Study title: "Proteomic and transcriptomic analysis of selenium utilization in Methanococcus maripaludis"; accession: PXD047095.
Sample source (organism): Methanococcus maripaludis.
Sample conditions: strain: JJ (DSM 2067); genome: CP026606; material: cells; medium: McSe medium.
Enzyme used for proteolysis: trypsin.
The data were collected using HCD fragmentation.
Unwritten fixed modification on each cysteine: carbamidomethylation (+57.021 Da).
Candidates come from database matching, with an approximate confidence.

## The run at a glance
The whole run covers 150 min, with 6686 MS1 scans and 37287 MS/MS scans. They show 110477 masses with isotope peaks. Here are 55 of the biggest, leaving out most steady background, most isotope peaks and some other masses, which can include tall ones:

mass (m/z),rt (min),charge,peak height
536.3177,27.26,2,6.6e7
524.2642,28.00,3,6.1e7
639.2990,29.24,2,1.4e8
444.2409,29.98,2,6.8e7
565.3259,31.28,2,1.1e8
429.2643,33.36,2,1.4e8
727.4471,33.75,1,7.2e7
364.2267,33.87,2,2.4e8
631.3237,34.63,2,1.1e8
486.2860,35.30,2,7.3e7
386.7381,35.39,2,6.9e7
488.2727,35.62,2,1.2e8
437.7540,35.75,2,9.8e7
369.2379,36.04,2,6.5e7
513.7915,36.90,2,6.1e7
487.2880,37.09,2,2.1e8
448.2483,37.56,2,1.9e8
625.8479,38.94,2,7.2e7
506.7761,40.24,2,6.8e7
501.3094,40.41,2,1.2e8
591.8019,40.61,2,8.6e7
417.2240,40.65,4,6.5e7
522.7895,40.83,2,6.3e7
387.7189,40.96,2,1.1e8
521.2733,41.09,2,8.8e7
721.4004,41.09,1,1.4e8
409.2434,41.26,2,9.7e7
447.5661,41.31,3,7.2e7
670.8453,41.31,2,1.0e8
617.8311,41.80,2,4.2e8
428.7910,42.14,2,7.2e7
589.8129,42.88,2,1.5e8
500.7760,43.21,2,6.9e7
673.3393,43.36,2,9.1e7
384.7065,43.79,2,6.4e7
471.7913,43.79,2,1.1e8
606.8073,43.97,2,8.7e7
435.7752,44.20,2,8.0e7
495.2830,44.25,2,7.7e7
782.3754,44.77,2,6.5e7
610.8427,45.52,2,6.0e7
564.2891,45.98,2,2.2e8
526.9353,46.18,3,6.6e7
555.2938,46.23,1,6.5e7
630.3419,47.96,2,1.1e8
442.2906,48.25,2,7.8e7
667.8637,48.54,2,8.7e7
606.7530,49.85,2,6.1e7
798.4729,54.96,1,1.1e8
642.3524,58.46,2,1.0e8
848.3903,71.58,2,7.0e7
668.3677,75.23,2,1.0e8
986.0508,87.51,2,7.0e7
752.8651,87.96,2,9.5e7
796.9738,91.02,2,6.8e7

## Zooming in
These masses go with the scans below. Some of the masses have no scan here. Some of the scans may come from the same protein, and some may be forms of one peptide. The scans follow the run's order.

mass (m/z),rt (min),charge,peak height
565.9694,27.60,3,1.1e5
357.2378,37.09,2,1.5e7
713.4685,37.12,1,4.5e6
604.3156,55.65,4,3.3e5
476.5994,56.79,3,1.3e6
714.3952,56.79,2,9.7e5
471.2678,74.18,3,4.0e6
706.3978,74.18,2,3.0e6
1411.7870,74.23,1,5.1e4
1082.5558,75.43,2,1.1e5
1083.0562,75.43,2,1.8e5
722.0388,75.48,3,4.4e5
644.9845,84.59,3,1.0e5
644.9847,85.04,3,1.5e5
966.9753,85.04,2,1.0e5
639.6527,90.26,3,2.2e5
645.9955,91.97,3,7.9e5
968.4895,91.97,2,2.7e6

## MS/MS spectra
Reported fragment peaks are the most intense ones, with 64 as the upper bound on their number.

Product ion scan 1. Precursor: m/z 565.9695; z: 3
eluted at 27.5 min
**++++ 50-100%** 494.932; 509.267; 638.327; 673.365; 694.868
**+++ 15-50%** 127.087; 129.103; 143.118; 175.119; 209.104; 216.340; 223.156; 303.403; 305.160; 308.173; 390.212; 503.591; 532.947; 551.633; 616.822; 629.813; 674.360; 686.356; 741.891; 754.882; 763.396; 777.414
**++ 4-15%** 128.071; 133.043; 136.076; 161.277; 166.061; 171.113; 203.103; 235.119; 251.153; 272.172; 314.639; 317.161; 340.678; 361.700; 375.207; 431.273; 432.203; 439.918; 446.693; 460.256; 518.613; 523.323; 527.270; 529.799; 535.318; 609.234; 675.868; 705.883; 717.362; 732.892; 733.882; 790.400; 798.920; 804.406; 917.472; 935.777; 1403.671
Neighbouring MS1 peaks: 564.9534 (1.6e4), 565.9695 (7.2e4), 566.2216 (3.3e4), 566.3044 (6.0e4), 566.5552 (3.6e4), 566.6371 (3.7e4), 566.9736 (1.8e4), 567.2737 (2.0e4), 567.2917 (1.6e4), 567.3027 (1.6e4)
Annotation:
  175.119 y(1) +R
  717.362 y(6)
  638.327 y(11)^2+
  694.868 y(12)^2+ +I
  763.396 y(13)^2+ +H
  509.267 y(13)^3+
  798.920 y(14)^2+ +A
  532.947 y(14)^3+
  171.113 b(2) +VA
  308.173 b(3) +H
  390.212 b(7)^2+
  629.813 y(11)-17^2+
  686.356 y(12)-17^2+
  754.882 y(13)-17^2+
  790.400 y(14)-17^2+
  143.118 a(2)
Ranking:
  VAHISRDLSGGEK(carb)QR (prob. 0.25)
From: Glycine betaine/carnitine/choline transport ATP-binding protein OpuCA (opuCA, A0A2L1C9A1), if the peptide is right

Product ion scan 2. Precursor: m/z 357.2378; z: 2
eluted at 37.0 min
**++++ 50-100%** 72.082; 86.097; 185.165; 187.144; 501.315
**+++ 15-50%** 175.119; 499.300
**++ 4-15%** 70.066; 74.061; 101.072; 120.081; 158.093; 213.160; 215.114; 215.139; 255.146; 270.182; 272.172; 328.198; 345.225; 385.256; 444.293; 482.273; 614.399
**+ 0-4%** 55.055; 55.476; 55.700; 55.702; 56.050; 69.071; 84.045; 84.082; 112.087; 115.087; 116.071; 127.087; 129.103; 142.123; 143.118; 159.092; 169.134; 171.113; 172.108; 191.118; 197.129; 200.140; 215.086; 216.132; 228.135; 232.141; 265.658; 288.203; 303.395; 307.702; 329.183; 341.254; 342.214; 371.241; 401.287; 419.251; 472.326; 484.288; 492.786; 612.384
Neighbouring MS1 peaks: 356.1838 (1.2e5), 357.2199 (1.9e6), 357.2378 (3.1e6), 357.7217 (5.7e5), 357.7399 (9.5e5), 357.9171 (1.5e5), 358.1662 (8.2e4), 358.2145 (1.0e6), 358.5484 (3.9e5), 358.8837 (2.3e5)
Annotation:
  175.119 y(1) +R
  232.141 y(2) +G
  345.225 y(3) +L
  444.293 y(4) +V
  501.315 y(5) +G
  614.399 y(6) +I
  307.702 y(6)^2+
  213.160 b(2) +VI
  270.182 b(3) +G
  158.093 y(1)-17
  215.114 y(2)-17
  328.198 y(3)-17
  484.288 y(5)-17
  185.165 a(2)
  143.118 int(IG-28)
  171.113 int(IG)
  72.082 imm. V
  86.097 imm. L/I
  112.087 imm. R-17
Ranking:
  VIGVLGR (prob. 0.90)
  VIGVIGR (prob. 0.05)
From: a variant or close relative of Glycine betaine/carnitine/choline transport ATP-binding protein OpuCA (opuCA, A0A2L1C9A1)

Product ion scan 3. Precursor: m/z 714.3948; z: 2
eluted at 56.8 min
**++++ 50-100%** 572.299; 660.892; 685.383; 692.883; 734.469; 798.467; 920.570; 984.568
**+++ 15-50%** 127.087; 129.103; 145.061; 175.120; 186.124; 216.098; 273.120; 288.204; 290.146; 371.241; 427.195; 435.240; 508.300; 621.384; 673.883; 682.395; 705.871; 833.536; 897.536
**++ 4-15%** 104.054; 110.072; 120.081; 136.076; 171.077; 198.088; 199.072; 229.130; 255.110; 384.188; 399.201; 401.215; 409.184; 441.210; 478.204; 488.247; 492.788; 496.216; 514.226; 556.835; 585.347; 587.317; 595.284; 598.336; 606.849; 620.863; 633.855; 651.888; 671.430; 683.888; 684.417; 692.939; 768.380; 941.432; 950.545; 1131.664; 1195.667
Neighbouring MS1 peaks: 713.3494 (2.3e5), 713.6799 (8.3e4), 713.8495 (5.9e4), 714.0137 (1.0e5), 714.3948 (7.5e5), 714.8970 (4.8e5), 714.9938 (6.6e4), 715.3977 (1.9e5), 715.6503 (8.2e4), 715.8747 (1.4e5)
Annotation:
  175.120 y(1) +R
  288.204 y(2) +L
  435.240 y(3) +M(ox)
  572.299 y(4) +H
  685.383 y(5) +L
  798.467 y(6) +L
  897.536 y(7) +V
  984.568 y(8) +S
  492.788 y(8)^2+
  606.849 y(10)^2+ +GK(carb)
  145.061 b(2) +SG
  216.098 b(3) +A
  273.120 b(4) +G
  371.241 y(3)-64
  508.300 y(4)-64
  621.384 y(5)-64
  734.469 y(6)-64
  833.536 y(7)-64
  920.570 y(8)-64
  1195.667 y(10)-17
  598.336 y(10)-17^2+
  633.855 y(11)-17^2+
  198.088 b(3)-18
  255.110 b(4)-18
  427.195 b(5)-17
  514.226 b(6)-17
  682.395 precursor-64^2+
  229.130 int(GK(carb))
  104.054 imm. M
  110.072 imm. H
Ranking:
  SGAGK(carb)SVLLHM(ox)LR (prob. 0.90)
From: Glycine betaine/carnitine/choline transport ATP-binding protein OpuCA (opuCA, A0A2L1C9A1)

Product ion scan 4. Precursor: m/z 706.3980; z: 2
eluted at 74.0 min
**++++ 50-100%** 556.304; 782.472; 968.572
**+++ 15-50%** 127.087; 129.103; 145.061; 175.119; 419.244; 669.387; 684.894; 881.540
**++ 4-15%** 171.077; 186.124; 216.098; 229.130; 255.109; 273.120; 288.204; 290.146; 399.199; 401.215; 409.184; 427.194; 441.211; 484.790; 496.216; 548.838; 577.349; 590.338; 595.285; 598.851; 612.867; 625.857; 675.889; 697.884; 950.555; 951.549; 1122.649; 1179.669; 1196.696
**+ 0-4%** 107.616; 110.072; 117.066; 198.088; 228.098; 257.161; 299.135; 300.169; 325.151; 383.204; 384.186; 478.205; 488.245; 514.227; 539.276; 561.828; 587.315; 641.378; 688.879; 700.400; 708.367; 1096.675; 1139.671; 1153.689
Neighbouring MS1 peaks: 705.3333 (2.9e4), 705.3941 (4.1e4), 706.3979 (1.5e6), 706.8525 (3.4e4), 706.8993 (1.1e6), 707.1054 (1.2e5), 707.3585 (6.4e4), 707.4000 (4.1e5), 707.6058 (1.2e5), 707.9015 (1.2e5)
Relative to scan 3, this peptide measures about 15.99 Da lighter. Shared peaks include that scan's b(2), b(3), b(4), y(1) and y(2). Moved by the same mass: scan 3's y(3) to 419.244, y(4) to 556.304, y(5) to 669.387, y(6) to 782.472, y(7) to 881.540.
Annotation:
  175.119 y(1) +R
  288.204 y(2) +L
  419.244 y(3) +M
  556.304 y(4) +H
  669.387 y(5) +L
  782.472 y(6) +L
  881.540 y(7) +V
  968.572 y(8) +S
  484.790 y(8)^2+
  1139.671 y(9) +K(carb)
  1196.696 y(10) +G
  598.851 y(10)^2+
  145.061 b(2) +SG
  216.098 b(3) +A
  273.120 b(4) +G
  539.276 y(4)-17
  950.555 y(8)-18
  951.549 y(8)-17
  1122.649 y(9)-17
  561.828 y(9)-17^2+
  1179.669 y(10)-17
  590.338 y(10)-17^2+
  625.857 y(11)-17^2+
  198.088 b(3)-18
  255.109 b(4)-18
  427.194 b(5)-17
  514.227 b(6)-17
  117.066 a(2)
  697.884 precursor-17^2+
  229.130 int(GK(carb))
  300.169 int(AGK(carb))
  110.072 imm. H
Ranking:
  SGAGK(carb)SVLLHMLR (prob. 0.90)
From: Glycine betaine/carnitine/choline transport ATP-binding protein OpuCA (opuCA, A0A2L1C9A1)

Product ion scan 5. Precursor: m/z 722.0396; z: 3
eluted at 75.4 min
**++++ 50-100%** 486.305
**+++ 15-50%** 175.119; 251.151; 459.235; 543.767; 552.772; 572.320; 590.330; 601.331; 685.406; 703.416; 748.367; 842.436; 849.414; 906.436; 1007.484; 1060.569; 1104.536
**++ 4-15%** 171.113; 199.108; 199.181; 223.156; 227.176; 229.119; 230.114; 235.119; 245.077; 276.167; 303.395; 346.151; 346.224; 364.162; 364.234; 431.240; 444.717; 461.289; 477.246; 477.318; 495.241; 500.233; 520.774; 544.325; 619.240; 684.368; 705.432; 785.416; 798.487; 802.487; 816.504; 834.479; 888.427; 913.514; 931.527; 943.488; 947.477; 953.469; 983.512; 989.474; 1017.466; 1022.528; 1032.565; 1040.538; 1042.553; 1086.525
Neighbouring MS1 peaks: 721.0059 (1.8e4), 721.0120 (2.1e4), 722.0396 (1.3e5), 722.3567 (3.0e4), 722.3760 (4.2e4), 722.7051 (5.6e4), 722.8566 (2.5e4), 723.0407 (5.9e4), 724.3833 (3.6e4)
Annotation:
  175.119 y(1) +R
  276.167 y(2) +T
  486.305 y(4) +PI
  601.331 y(5) +D
  748.367 y(6) +M(ox)
  849.414 y(7) +T
  906.436 y(8) +G
  1007.484 y(9) +T
  1104.536 y(10) +P
  552.772 y(10)^2+
  364.162 b(3) +EPH
  477.246 b(4) +L
  590.330 b(5) +I
  703.416 b(6) +L
  816.504 b(7) +L
  931.527 b(8) +D
  1060.569 b(9) +E
  888.427 b(16)^2+
  684.368 y(6)-64
  785.416 y(7)-64
  842.436 y(8)-64
  444.717 y(8)-18^2+
  943.488 y(9)-64
  989.474 y(9)-18
  495.241 y(9)-18^2+
  1040.538 y(10)-64
  1086.525 y(10)-18
  520.774 y(10)-64^2+
  543.767 y(10)-18^2+
  346.151 b(3)-18
  459.235 b(4)-18
  572.320 b(5)-18
  685.406 b(6)-18
  798.487 b(7)-18
  913.514 b(8)-18
  1042.553 b(9)-18
  199.108 a(2)
  199.181 int(LI-28)
  223.156 int(HL-28)
  227.176 int(LI)
  229.119 int(LD)
  235.119 int(PH)
  245.077 int(DE)
  251.151 int(HL)
  364.234 int(HLI)
  461.289 int(PHLI)
  477.318 int(HLIL)
  619.240 int(PTGTM(ox)D)
Ranking:
  EPHLILLDEPTGTM(ox)DPITR (prob. 0.99)
From: Glycine betaine/carnitine/choline transport ATP-binding protein OpuCA (opuCA, A0A2L1C9A1)

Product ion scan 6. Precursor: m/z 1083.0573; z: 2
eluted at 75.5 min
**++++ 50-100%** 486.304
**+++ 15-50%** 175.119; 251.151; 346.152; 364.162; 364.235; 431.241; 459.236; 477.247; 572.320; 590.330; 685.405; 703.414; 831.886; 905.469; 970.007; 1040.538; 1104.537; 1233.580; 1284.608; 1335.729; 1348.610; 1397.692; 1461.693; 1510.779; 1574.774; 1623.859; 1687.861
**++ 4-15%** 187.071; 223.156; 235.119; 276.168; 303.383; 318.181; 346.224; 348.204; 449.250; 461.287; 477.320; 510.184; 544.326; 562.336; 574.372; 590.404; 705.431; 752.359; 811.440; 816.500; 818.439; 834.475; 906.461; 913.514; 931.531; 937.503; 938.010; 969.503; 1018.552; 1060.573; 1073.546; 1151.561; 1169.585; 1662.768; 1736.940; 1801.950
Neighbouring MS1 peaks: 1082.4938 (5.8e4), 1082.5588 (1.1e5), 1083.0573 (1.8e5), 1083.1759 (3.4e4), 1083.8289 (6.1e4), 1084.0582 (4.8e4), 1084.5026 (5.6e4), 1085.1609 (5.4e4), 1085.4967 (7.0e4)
Annotation:
  175.119 y(1) +R
  276.168 y(2) +T
  486.304 y(4) +PI
  1104.537 y(10)
  1233.580 y(11) +E
  1348.610 y(12) +D
  1461.693 y(13) +L
  1574.774 y(14) +L
  1687.861 y(15) +I
  969.503 y(17)^2+ +HL
  364.162 b(3) +EPH
  477.247 b(4) +L
  590.330 b(5) +I
  703.414 b(6) +L
  816.500 b(7) +L
  931.531 b(8) +D
  1060.573 b(9) +E
  1040.538 y(10)-64
  1169.585 y(11)-64
  1284.608 y(12)-64
  1397.692 y(13)-64
  1510.779 y(14)-64
  1623.859 y(15)-64
  1736.940 y(16)-64
  937.503 y(17)-64^2+
  346.152 b(3)-18
  459.236 b(4)-18
  572.320 b(5)-18
  685.405 b(6)-18
  913.514 b(8)-18
  449.250 a(4)
  562.336 a(5)
  1073.546 precursor-18^2+
  223.156 int(HL-28)
  235.119 int(PH)
  251.151 int(HL)
  348.204 int(PHL)
  364.235 int(HLI)
  461.287 int(PHLI)
  477.320 int(HLIL)
  574.372 int(PHLIL)
  938.010 y(17)-64^2+ M+1
  970.007 y(17)^2+ M+1
Ranking:
  EPHLILLDEPTGTM(ox)DPITR at M+1 (prob. 0.99)
From: Glycine betaine/carnitine/choline transport ATP-binding protein OpuCA (opuCA, A0A2L1C9A1)

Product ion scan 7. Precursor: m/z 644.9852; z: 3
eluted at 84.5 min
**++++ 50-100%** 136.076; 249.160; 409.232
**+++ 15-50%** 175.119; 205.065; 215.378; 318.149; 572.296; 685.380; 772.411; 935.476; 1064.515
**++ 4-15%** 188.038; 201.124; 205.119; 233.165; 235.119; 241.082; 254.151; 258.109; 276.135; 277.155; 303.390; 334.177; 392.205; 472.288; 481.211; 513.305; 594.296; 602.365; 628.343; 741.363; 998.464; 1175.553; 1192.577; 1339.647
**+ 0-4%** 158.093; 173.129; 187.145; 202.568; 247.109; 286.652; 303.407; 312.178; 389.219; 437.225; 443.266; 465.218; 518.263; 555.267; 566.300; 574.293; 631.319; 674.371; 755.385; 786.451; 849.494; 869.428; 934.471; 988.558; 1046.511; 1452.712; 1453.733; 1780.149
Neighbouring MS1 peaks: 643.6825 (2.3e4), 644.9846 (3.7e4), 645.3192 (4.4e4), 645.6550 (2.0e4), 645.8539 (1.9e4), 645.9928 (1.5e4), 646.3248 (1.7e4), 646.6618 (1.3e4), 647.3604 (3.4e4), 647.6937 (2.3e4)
Annotation:
  175.119 y(1) +R
  312.178 y(2) +H
  409.232 y(3) +P
  205.119 y(3)^2+
  572.296 y(4) +Y
  286.652 y(4)^2+
  685.380 y(5) +L
  772.411 y(6) +S
  935.476 y(7) +Y
  1064.515 y(8) +E
  1192.577 y(9) +Q
  1339.647 y(10) +F
  277.155 b(2) +YI
  334.177 b(3) +G
  481.211 b(4) +M(ox)
  594.296 b(5) +L
  741.363 b(6) +F
  869.428 b(7) +Q
  998.464 b(8) +E
  158.093 y(1)-17
  392.205 y(3)-17
  555.267 y(4)-17
  755.385 y(6)-17
  1046.511 y(8)-18
  1175.553 y(9)-17
  934.471 b(8)-64
  249.160 a(2)
  566.300 a(5)
  173.129 int(SL-28)
  201.124 int(SL)
  205.065 int(GM(ox))
  235.119 int(PH)
  258.109 int(QE)
  276.135 int(FQ)
  318.149 int(IGM(ox))
  389.219 int(LFQ)
  465.218 int(GM(ox)LF)
  518.263 int(LFQE)
  136.076 imm. Y
Ranking:
  YIGM(ox)LFQEYSLYPHR (prob. 0.99)
From: Glycine betaine/carnitine/choline transport ATP-binding protein OpuCA (opuCA, A0A2L1C9A1)

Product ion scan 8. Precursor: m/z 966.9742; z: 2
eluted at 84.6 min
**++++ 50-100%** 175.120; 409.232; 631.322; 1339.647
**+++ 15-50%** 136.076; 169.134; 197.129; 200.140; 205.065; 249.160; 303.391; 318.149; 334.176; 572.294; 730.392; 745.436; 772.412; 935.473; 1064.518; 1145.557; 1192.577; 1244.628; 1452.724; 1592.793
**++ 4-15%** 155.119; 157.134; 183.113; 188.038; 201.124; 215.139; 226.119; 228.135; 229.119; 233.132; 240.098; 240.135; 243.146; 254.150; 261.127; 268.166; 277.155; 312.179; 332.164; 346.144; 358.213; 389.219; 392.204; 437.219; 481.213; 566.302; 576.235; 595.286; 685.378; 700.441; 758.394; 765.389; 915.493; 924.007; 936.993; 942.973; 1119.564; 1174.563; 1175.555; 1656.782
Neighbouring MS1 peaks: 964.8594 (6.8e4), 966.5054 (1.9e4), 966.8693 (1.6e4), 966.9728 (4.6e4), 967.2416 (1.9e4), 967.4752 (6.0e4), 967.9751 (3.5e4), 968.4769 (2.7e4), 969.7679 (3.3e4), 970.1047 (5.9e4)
The same neutral mass as scan 7, in a different charge state and at about the same time. The peaks in common include scan 7's y(3), y(4), y(5), y(6), y(7), y(8), y(9) and y(10).
Annotation:
  175.120 y(1) +R
  312.179 y(2) +H
  409.232 y(3) +P
  572.294 y(4) +Y
  685.378 y(5) +L
  772.412 y(6) +S
  935.473 y(7) +Y
  1064.518 y(8) +E
  1192.577 y(9) +Q
  1339.647 y(10) +F
  1452.724 y(11) +L
  1656.782 y(13) +GM(ox)
  277.155 b(2) +YI
  334.176 b(3) +G
  481.213 b(4) +M(ox)
  392.204 y(3)-17
  1174.563 y(9)-18
  1175.555 y(9)-17
  1592.793 y(13)-64
  249.160 a(2)
  183.113 int(SL-18)
  201.124 int(SL)
  205.065 int(GM(ox))
  233.132 int(M(ox)L-28)
  261.127 int(M(ox)L)
  318.149 int(IGM(ox))
  389.219 int(LFQ)
  136.076 imm. Y
Ranking:
  YIGM(ox)LFQEYSLYPHR (prob. 0.99)
From: Glycine betaine/carnitine/choline transport ATP-binding protein OpuCA (opuCA, A0A2L1C9A1)

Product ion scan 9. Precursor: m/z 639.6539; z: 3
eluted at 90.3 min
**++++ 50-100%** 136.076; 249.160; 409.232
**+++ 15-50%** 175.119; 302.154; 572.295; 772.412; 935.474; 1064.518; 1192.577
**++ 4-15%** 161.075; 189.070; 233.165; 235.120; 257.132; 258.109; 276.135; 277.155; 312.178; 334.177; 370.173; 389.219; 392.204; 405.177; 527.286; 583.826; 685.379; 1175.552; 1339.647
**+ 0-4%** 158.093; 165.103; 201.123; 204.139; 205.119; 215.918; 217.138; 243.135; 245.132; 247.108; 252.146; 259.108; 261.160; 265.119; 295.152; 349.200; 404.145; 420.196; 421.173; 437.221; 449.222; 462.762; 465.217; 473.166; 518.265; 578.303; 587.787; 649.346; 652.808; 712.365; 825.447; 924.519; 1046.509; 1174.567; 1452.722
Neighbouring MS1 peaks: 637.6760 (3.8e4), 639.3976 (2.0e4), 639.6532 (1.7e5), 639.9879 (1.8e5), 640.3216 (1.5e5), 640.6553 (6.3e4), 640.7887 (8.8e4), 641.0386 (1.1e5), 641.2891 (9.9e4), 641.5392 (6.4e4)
Against scan 7, the neutral mass is about 15.99 Da lighter. Recurring here: that scan's y(3)^2+, y(4), y(5), y(6), y(7), y(8), y(9) and y(10). Shifted by that mass: that scan's b(4) to 465.217, b(5) to 578.303.
Annotation:
  175.119 y(1) +R
  312.178 y(2) +H
  409.232 y(3) +P
  205.119 y(3)^2+
  572.295 y(4) +Y
  685.379 y(5) +L
  772.412 y(6) +S
  935.474 y(7) +Y
  1064.518 y(8) +E
  1192.577 y(9) +Q
  1339.647 y(10) +F
  1452.722 y(11) +L
  277.155 b(2) +YI
  334.177 b(3) +G
  465.217 b(4) +M
  578.303 b(5) +L
  158.093 y(1)-17
  295.152 y(2)-17
  392.204 y(3)-17
  1046.509 y(8)-18
  1174.567 y(9)-18
  1175.552 y(9)-17
  587.787 y(9)-18^2+
  249.160 a(2)
  437.221 a(4)
  161.075 int(GM-28)
  189.070 int(GM)
  201.123 int(SL)
  217.138 int(ML-28)
  233.165 int(LF-28)
  235.120 int(PH)
  245.132 int(ML)
  258.109 int(QE)
  261.160 int(LF)
  276.135 int(FQ)
  302.154 int(IGM)
  389.219 int(LFQ)
  405.177 int(FQE)
  421.173 int(QEY)
  449.222 int(GMLF)
  518.265 int(LFQE)
  136.076 imm. Y
Ranking:
  YIGMLFQEYSLYPHR (prob. 0.99)
From: Glycine betaine/carnitine/choline transport ATP-binding protein OpuCA (opuCA, A0A2L1C9A1)

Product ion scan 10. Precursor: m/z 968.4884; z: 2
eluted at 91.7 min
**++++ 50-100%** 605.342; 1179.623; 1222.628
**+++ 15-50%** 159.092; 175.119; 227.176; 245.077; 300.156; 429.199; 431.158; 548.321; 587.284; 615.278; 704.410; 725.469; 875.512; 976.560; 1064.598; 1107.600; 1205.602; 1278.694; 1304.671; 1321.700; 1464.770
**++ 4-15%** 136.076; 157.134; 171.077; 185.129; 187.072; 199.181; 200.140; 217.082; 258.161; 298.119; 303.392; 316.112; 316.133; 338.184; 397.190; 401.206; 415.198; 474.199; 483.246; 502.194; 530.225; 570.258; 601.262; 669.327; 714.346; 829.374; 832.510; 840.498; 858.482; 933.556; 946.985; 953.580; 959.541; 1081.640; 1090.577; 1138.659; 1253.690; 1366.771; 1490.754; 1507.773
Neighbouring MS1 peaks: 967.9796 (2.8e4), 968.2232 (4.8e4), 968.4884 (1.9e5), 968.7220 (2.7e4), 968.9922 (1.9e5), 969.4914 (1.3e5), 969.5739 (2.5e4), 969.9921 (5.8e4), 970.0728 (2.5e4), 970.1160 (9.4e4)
Annotation:
  175.119 y(1) +R
  338.184 y(2) +Y
  548.321 y(4) +PL
  605.342 y(5) +G
  704.410 y(6) +V
  875.512 y(7) +K(carb)
  976.560 y(8) +T
  1107.600 y(9) +M
  1222.628 y(10) +D
  1321.700 y(11) +V
  1507.773 y(12) +W
  185.129 b(2) +LA
  300.156 b(3) +D
  429.199 b(4) +E
  615.278 b(5) +W
  714.346 b(6) +V
  829.374 b(7) +D
  858.482 y(7)-17
  959.541 y(8)-17
  1090.577 y(9)-17
  1205.602 y(10)-17
  1304.671 y(11)-17
  1490.754 y(12)-17
  157.134 a(2)
  401.206 a(4)
  587.284 a(5)
  187.072 int(AD)
  217.082 int(DE-28)
  245.077 int(DE)
  298.119 int(EW-18)
  316.112 int(ADE)
  316.133 int(EW)
  397.190 int(EWV-18)
  415.198 int(EWV)
  431.158 int(DEW)
  502.194 int(ADEW)
  530.225 int(DEWV)
  136.076 imm. Y
  159.092 imm. W
Ranking:
  LADEWVDMTK(carb)VGPLYR (prob. 0.90)
From: Glycine betaine/carnitine/choline transport ATP-binding protein OpuCA (opuCA, A0A2L1C9A1)

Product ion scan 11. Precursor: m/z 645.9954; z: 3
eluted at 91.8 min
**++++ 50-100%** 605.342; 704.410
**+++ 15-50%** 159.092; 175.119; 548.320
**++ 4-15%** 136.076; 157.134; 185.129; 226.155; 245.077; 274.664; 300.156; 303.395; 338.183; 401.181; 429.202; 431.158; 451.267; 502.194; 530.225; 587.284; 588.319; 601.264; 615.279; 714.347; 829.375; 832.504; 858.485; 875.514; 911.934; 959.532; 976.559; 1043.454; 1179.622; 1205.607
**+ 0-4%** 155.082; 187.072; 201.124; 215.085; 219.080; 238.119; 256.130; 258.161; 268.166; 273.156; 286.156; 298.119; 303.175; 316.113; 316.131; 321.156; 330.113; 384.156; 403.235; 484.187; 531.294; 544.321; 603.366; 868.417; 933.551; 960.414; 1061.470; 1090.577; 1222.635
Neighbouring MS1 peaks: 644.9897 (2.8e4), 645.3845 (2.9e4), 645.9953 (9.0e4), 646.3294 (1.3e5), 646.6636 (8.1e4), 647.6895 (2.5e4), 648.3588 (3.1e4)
The same neutral mass as scan 10, at another charge and at about the same time. The peaks in common include that scan's y(1), y(2), y(4), y(5), y(6), y(7), y(8) and y(10).
Annotation:
  175.119 y(1) +R
  338.183 y(2) +Y
  451.267 y(3) +L
  548.320 y(4) +P
  274.664 y(4)^2+
  605.342 y(5) +G
  303.175 y(5)^2+
  704.410 y(6) +V
  875.514 y(7) +K(carb)
  976.559 y(8) +T
  1222.635 y(10) +DM
  185.129 b(2) +LA
  300.156 b(3) +D
  429.202 b(4) +E
  615.279 b(5) +W
  714.347 b(6) +V
  829.375 b(7) +D
  960.414 b(8) +M
  1061.470 b(9) +T
  321.156 y(2)-17
  531.294 y(4)-17
  588.319 y(5)-17
  858.485 y(7)-17
  959.532 y(8)-17
  1090.577 y(9)-17
  1205.607 y(10)-17
  1043.454 b(9)-18
  157.134 a(2)
  587.284 a(5)
  155.082 int(GP)
  187.072 int(AD)
  245.077 int(DE)
  258.161 int(WV-28)
  268.166 int(GPL)
  273.156 int(TK(carb))
  286.156 int(WV)
  298.119 int(EW-18)
  316.113 int(ADE)
  316.131 int(EW)
  401.181 int(WVD)
  431.158 int(DEW)
  502.194 int(ADEW)
  530.225 int(DEWV)
  136.076 imm. Y
  159.092 imm. W
Ranking:
  LADEWVDMTK(carb)VGPLYR (prob. 0.90)
From: Glycine betaine/carnitine/choline transport ATP-binding protein OpuCA (opuCA, A0A2L1C9A1)

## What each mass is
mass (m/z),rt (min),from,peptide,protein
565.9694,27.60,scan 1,VAHISRDLSGGEK(carb)QR (only a guess),"opuCA, if the peptide is right"
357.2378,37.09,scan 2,VIGVLGR,a variant or close relative of opuCA
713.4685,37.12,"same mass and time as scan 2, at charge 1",VIGVLGR,a variant or close relative of opuCA
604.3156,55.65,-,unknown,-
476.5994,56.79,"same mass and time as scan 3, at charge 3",SGAGK(carb)SVLLHM(ox)LR,opuCA
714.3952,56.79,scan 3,SGAGK(carb)SVLLHM(ox)LR,opuCA
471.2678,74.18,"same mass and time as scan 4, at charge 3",SGAGK(carb)SVLLHMLR,opuCA
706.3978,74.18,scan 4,SGAGK(carb)SVLLHMLR,opuCA
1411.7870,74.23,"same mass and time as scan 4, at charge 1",SGAGK(carb)SVLLHMLR,opuCA
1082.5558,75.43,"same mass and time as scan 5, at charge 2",EPHLILLDEPTGTM(ox)DPITR,opuCA
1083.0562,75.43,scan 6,EPHLILLDEPTGTM(ox)DPITR at M+1,opuCA
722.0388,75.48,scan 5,EPHLILLDEPTGTM(ox)DPITR,opuCA
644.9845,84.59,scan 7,YIGM(ox)LFQEYSLYPHR,opuCA
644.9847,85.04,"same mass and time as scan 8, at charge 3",YIGM(ox)LFQEYSLYPHR,opuCA
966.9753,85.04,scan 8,YIGM(ox)LFQEYSLYPHR,opuCA
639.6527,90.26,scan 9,YIGMLFQEYSLYPHR,opuCA
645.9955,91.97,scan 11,LADEWVDMTK(carb)VGPLYR,opuCA
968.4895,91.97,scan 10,LADEWVDMTK(carb)VGPLYR,opuCA

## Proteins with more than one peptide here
- Scans 2, 3, 4, 5, 6, 7, 8, 9, 10 and 11: 5 peptides of Glycine betaine/carnitine/choline transport ATP-binding protein OpuCA (opuCA, A0A2L1C9A1) or of its close relatives. Scan 1 may belong here too.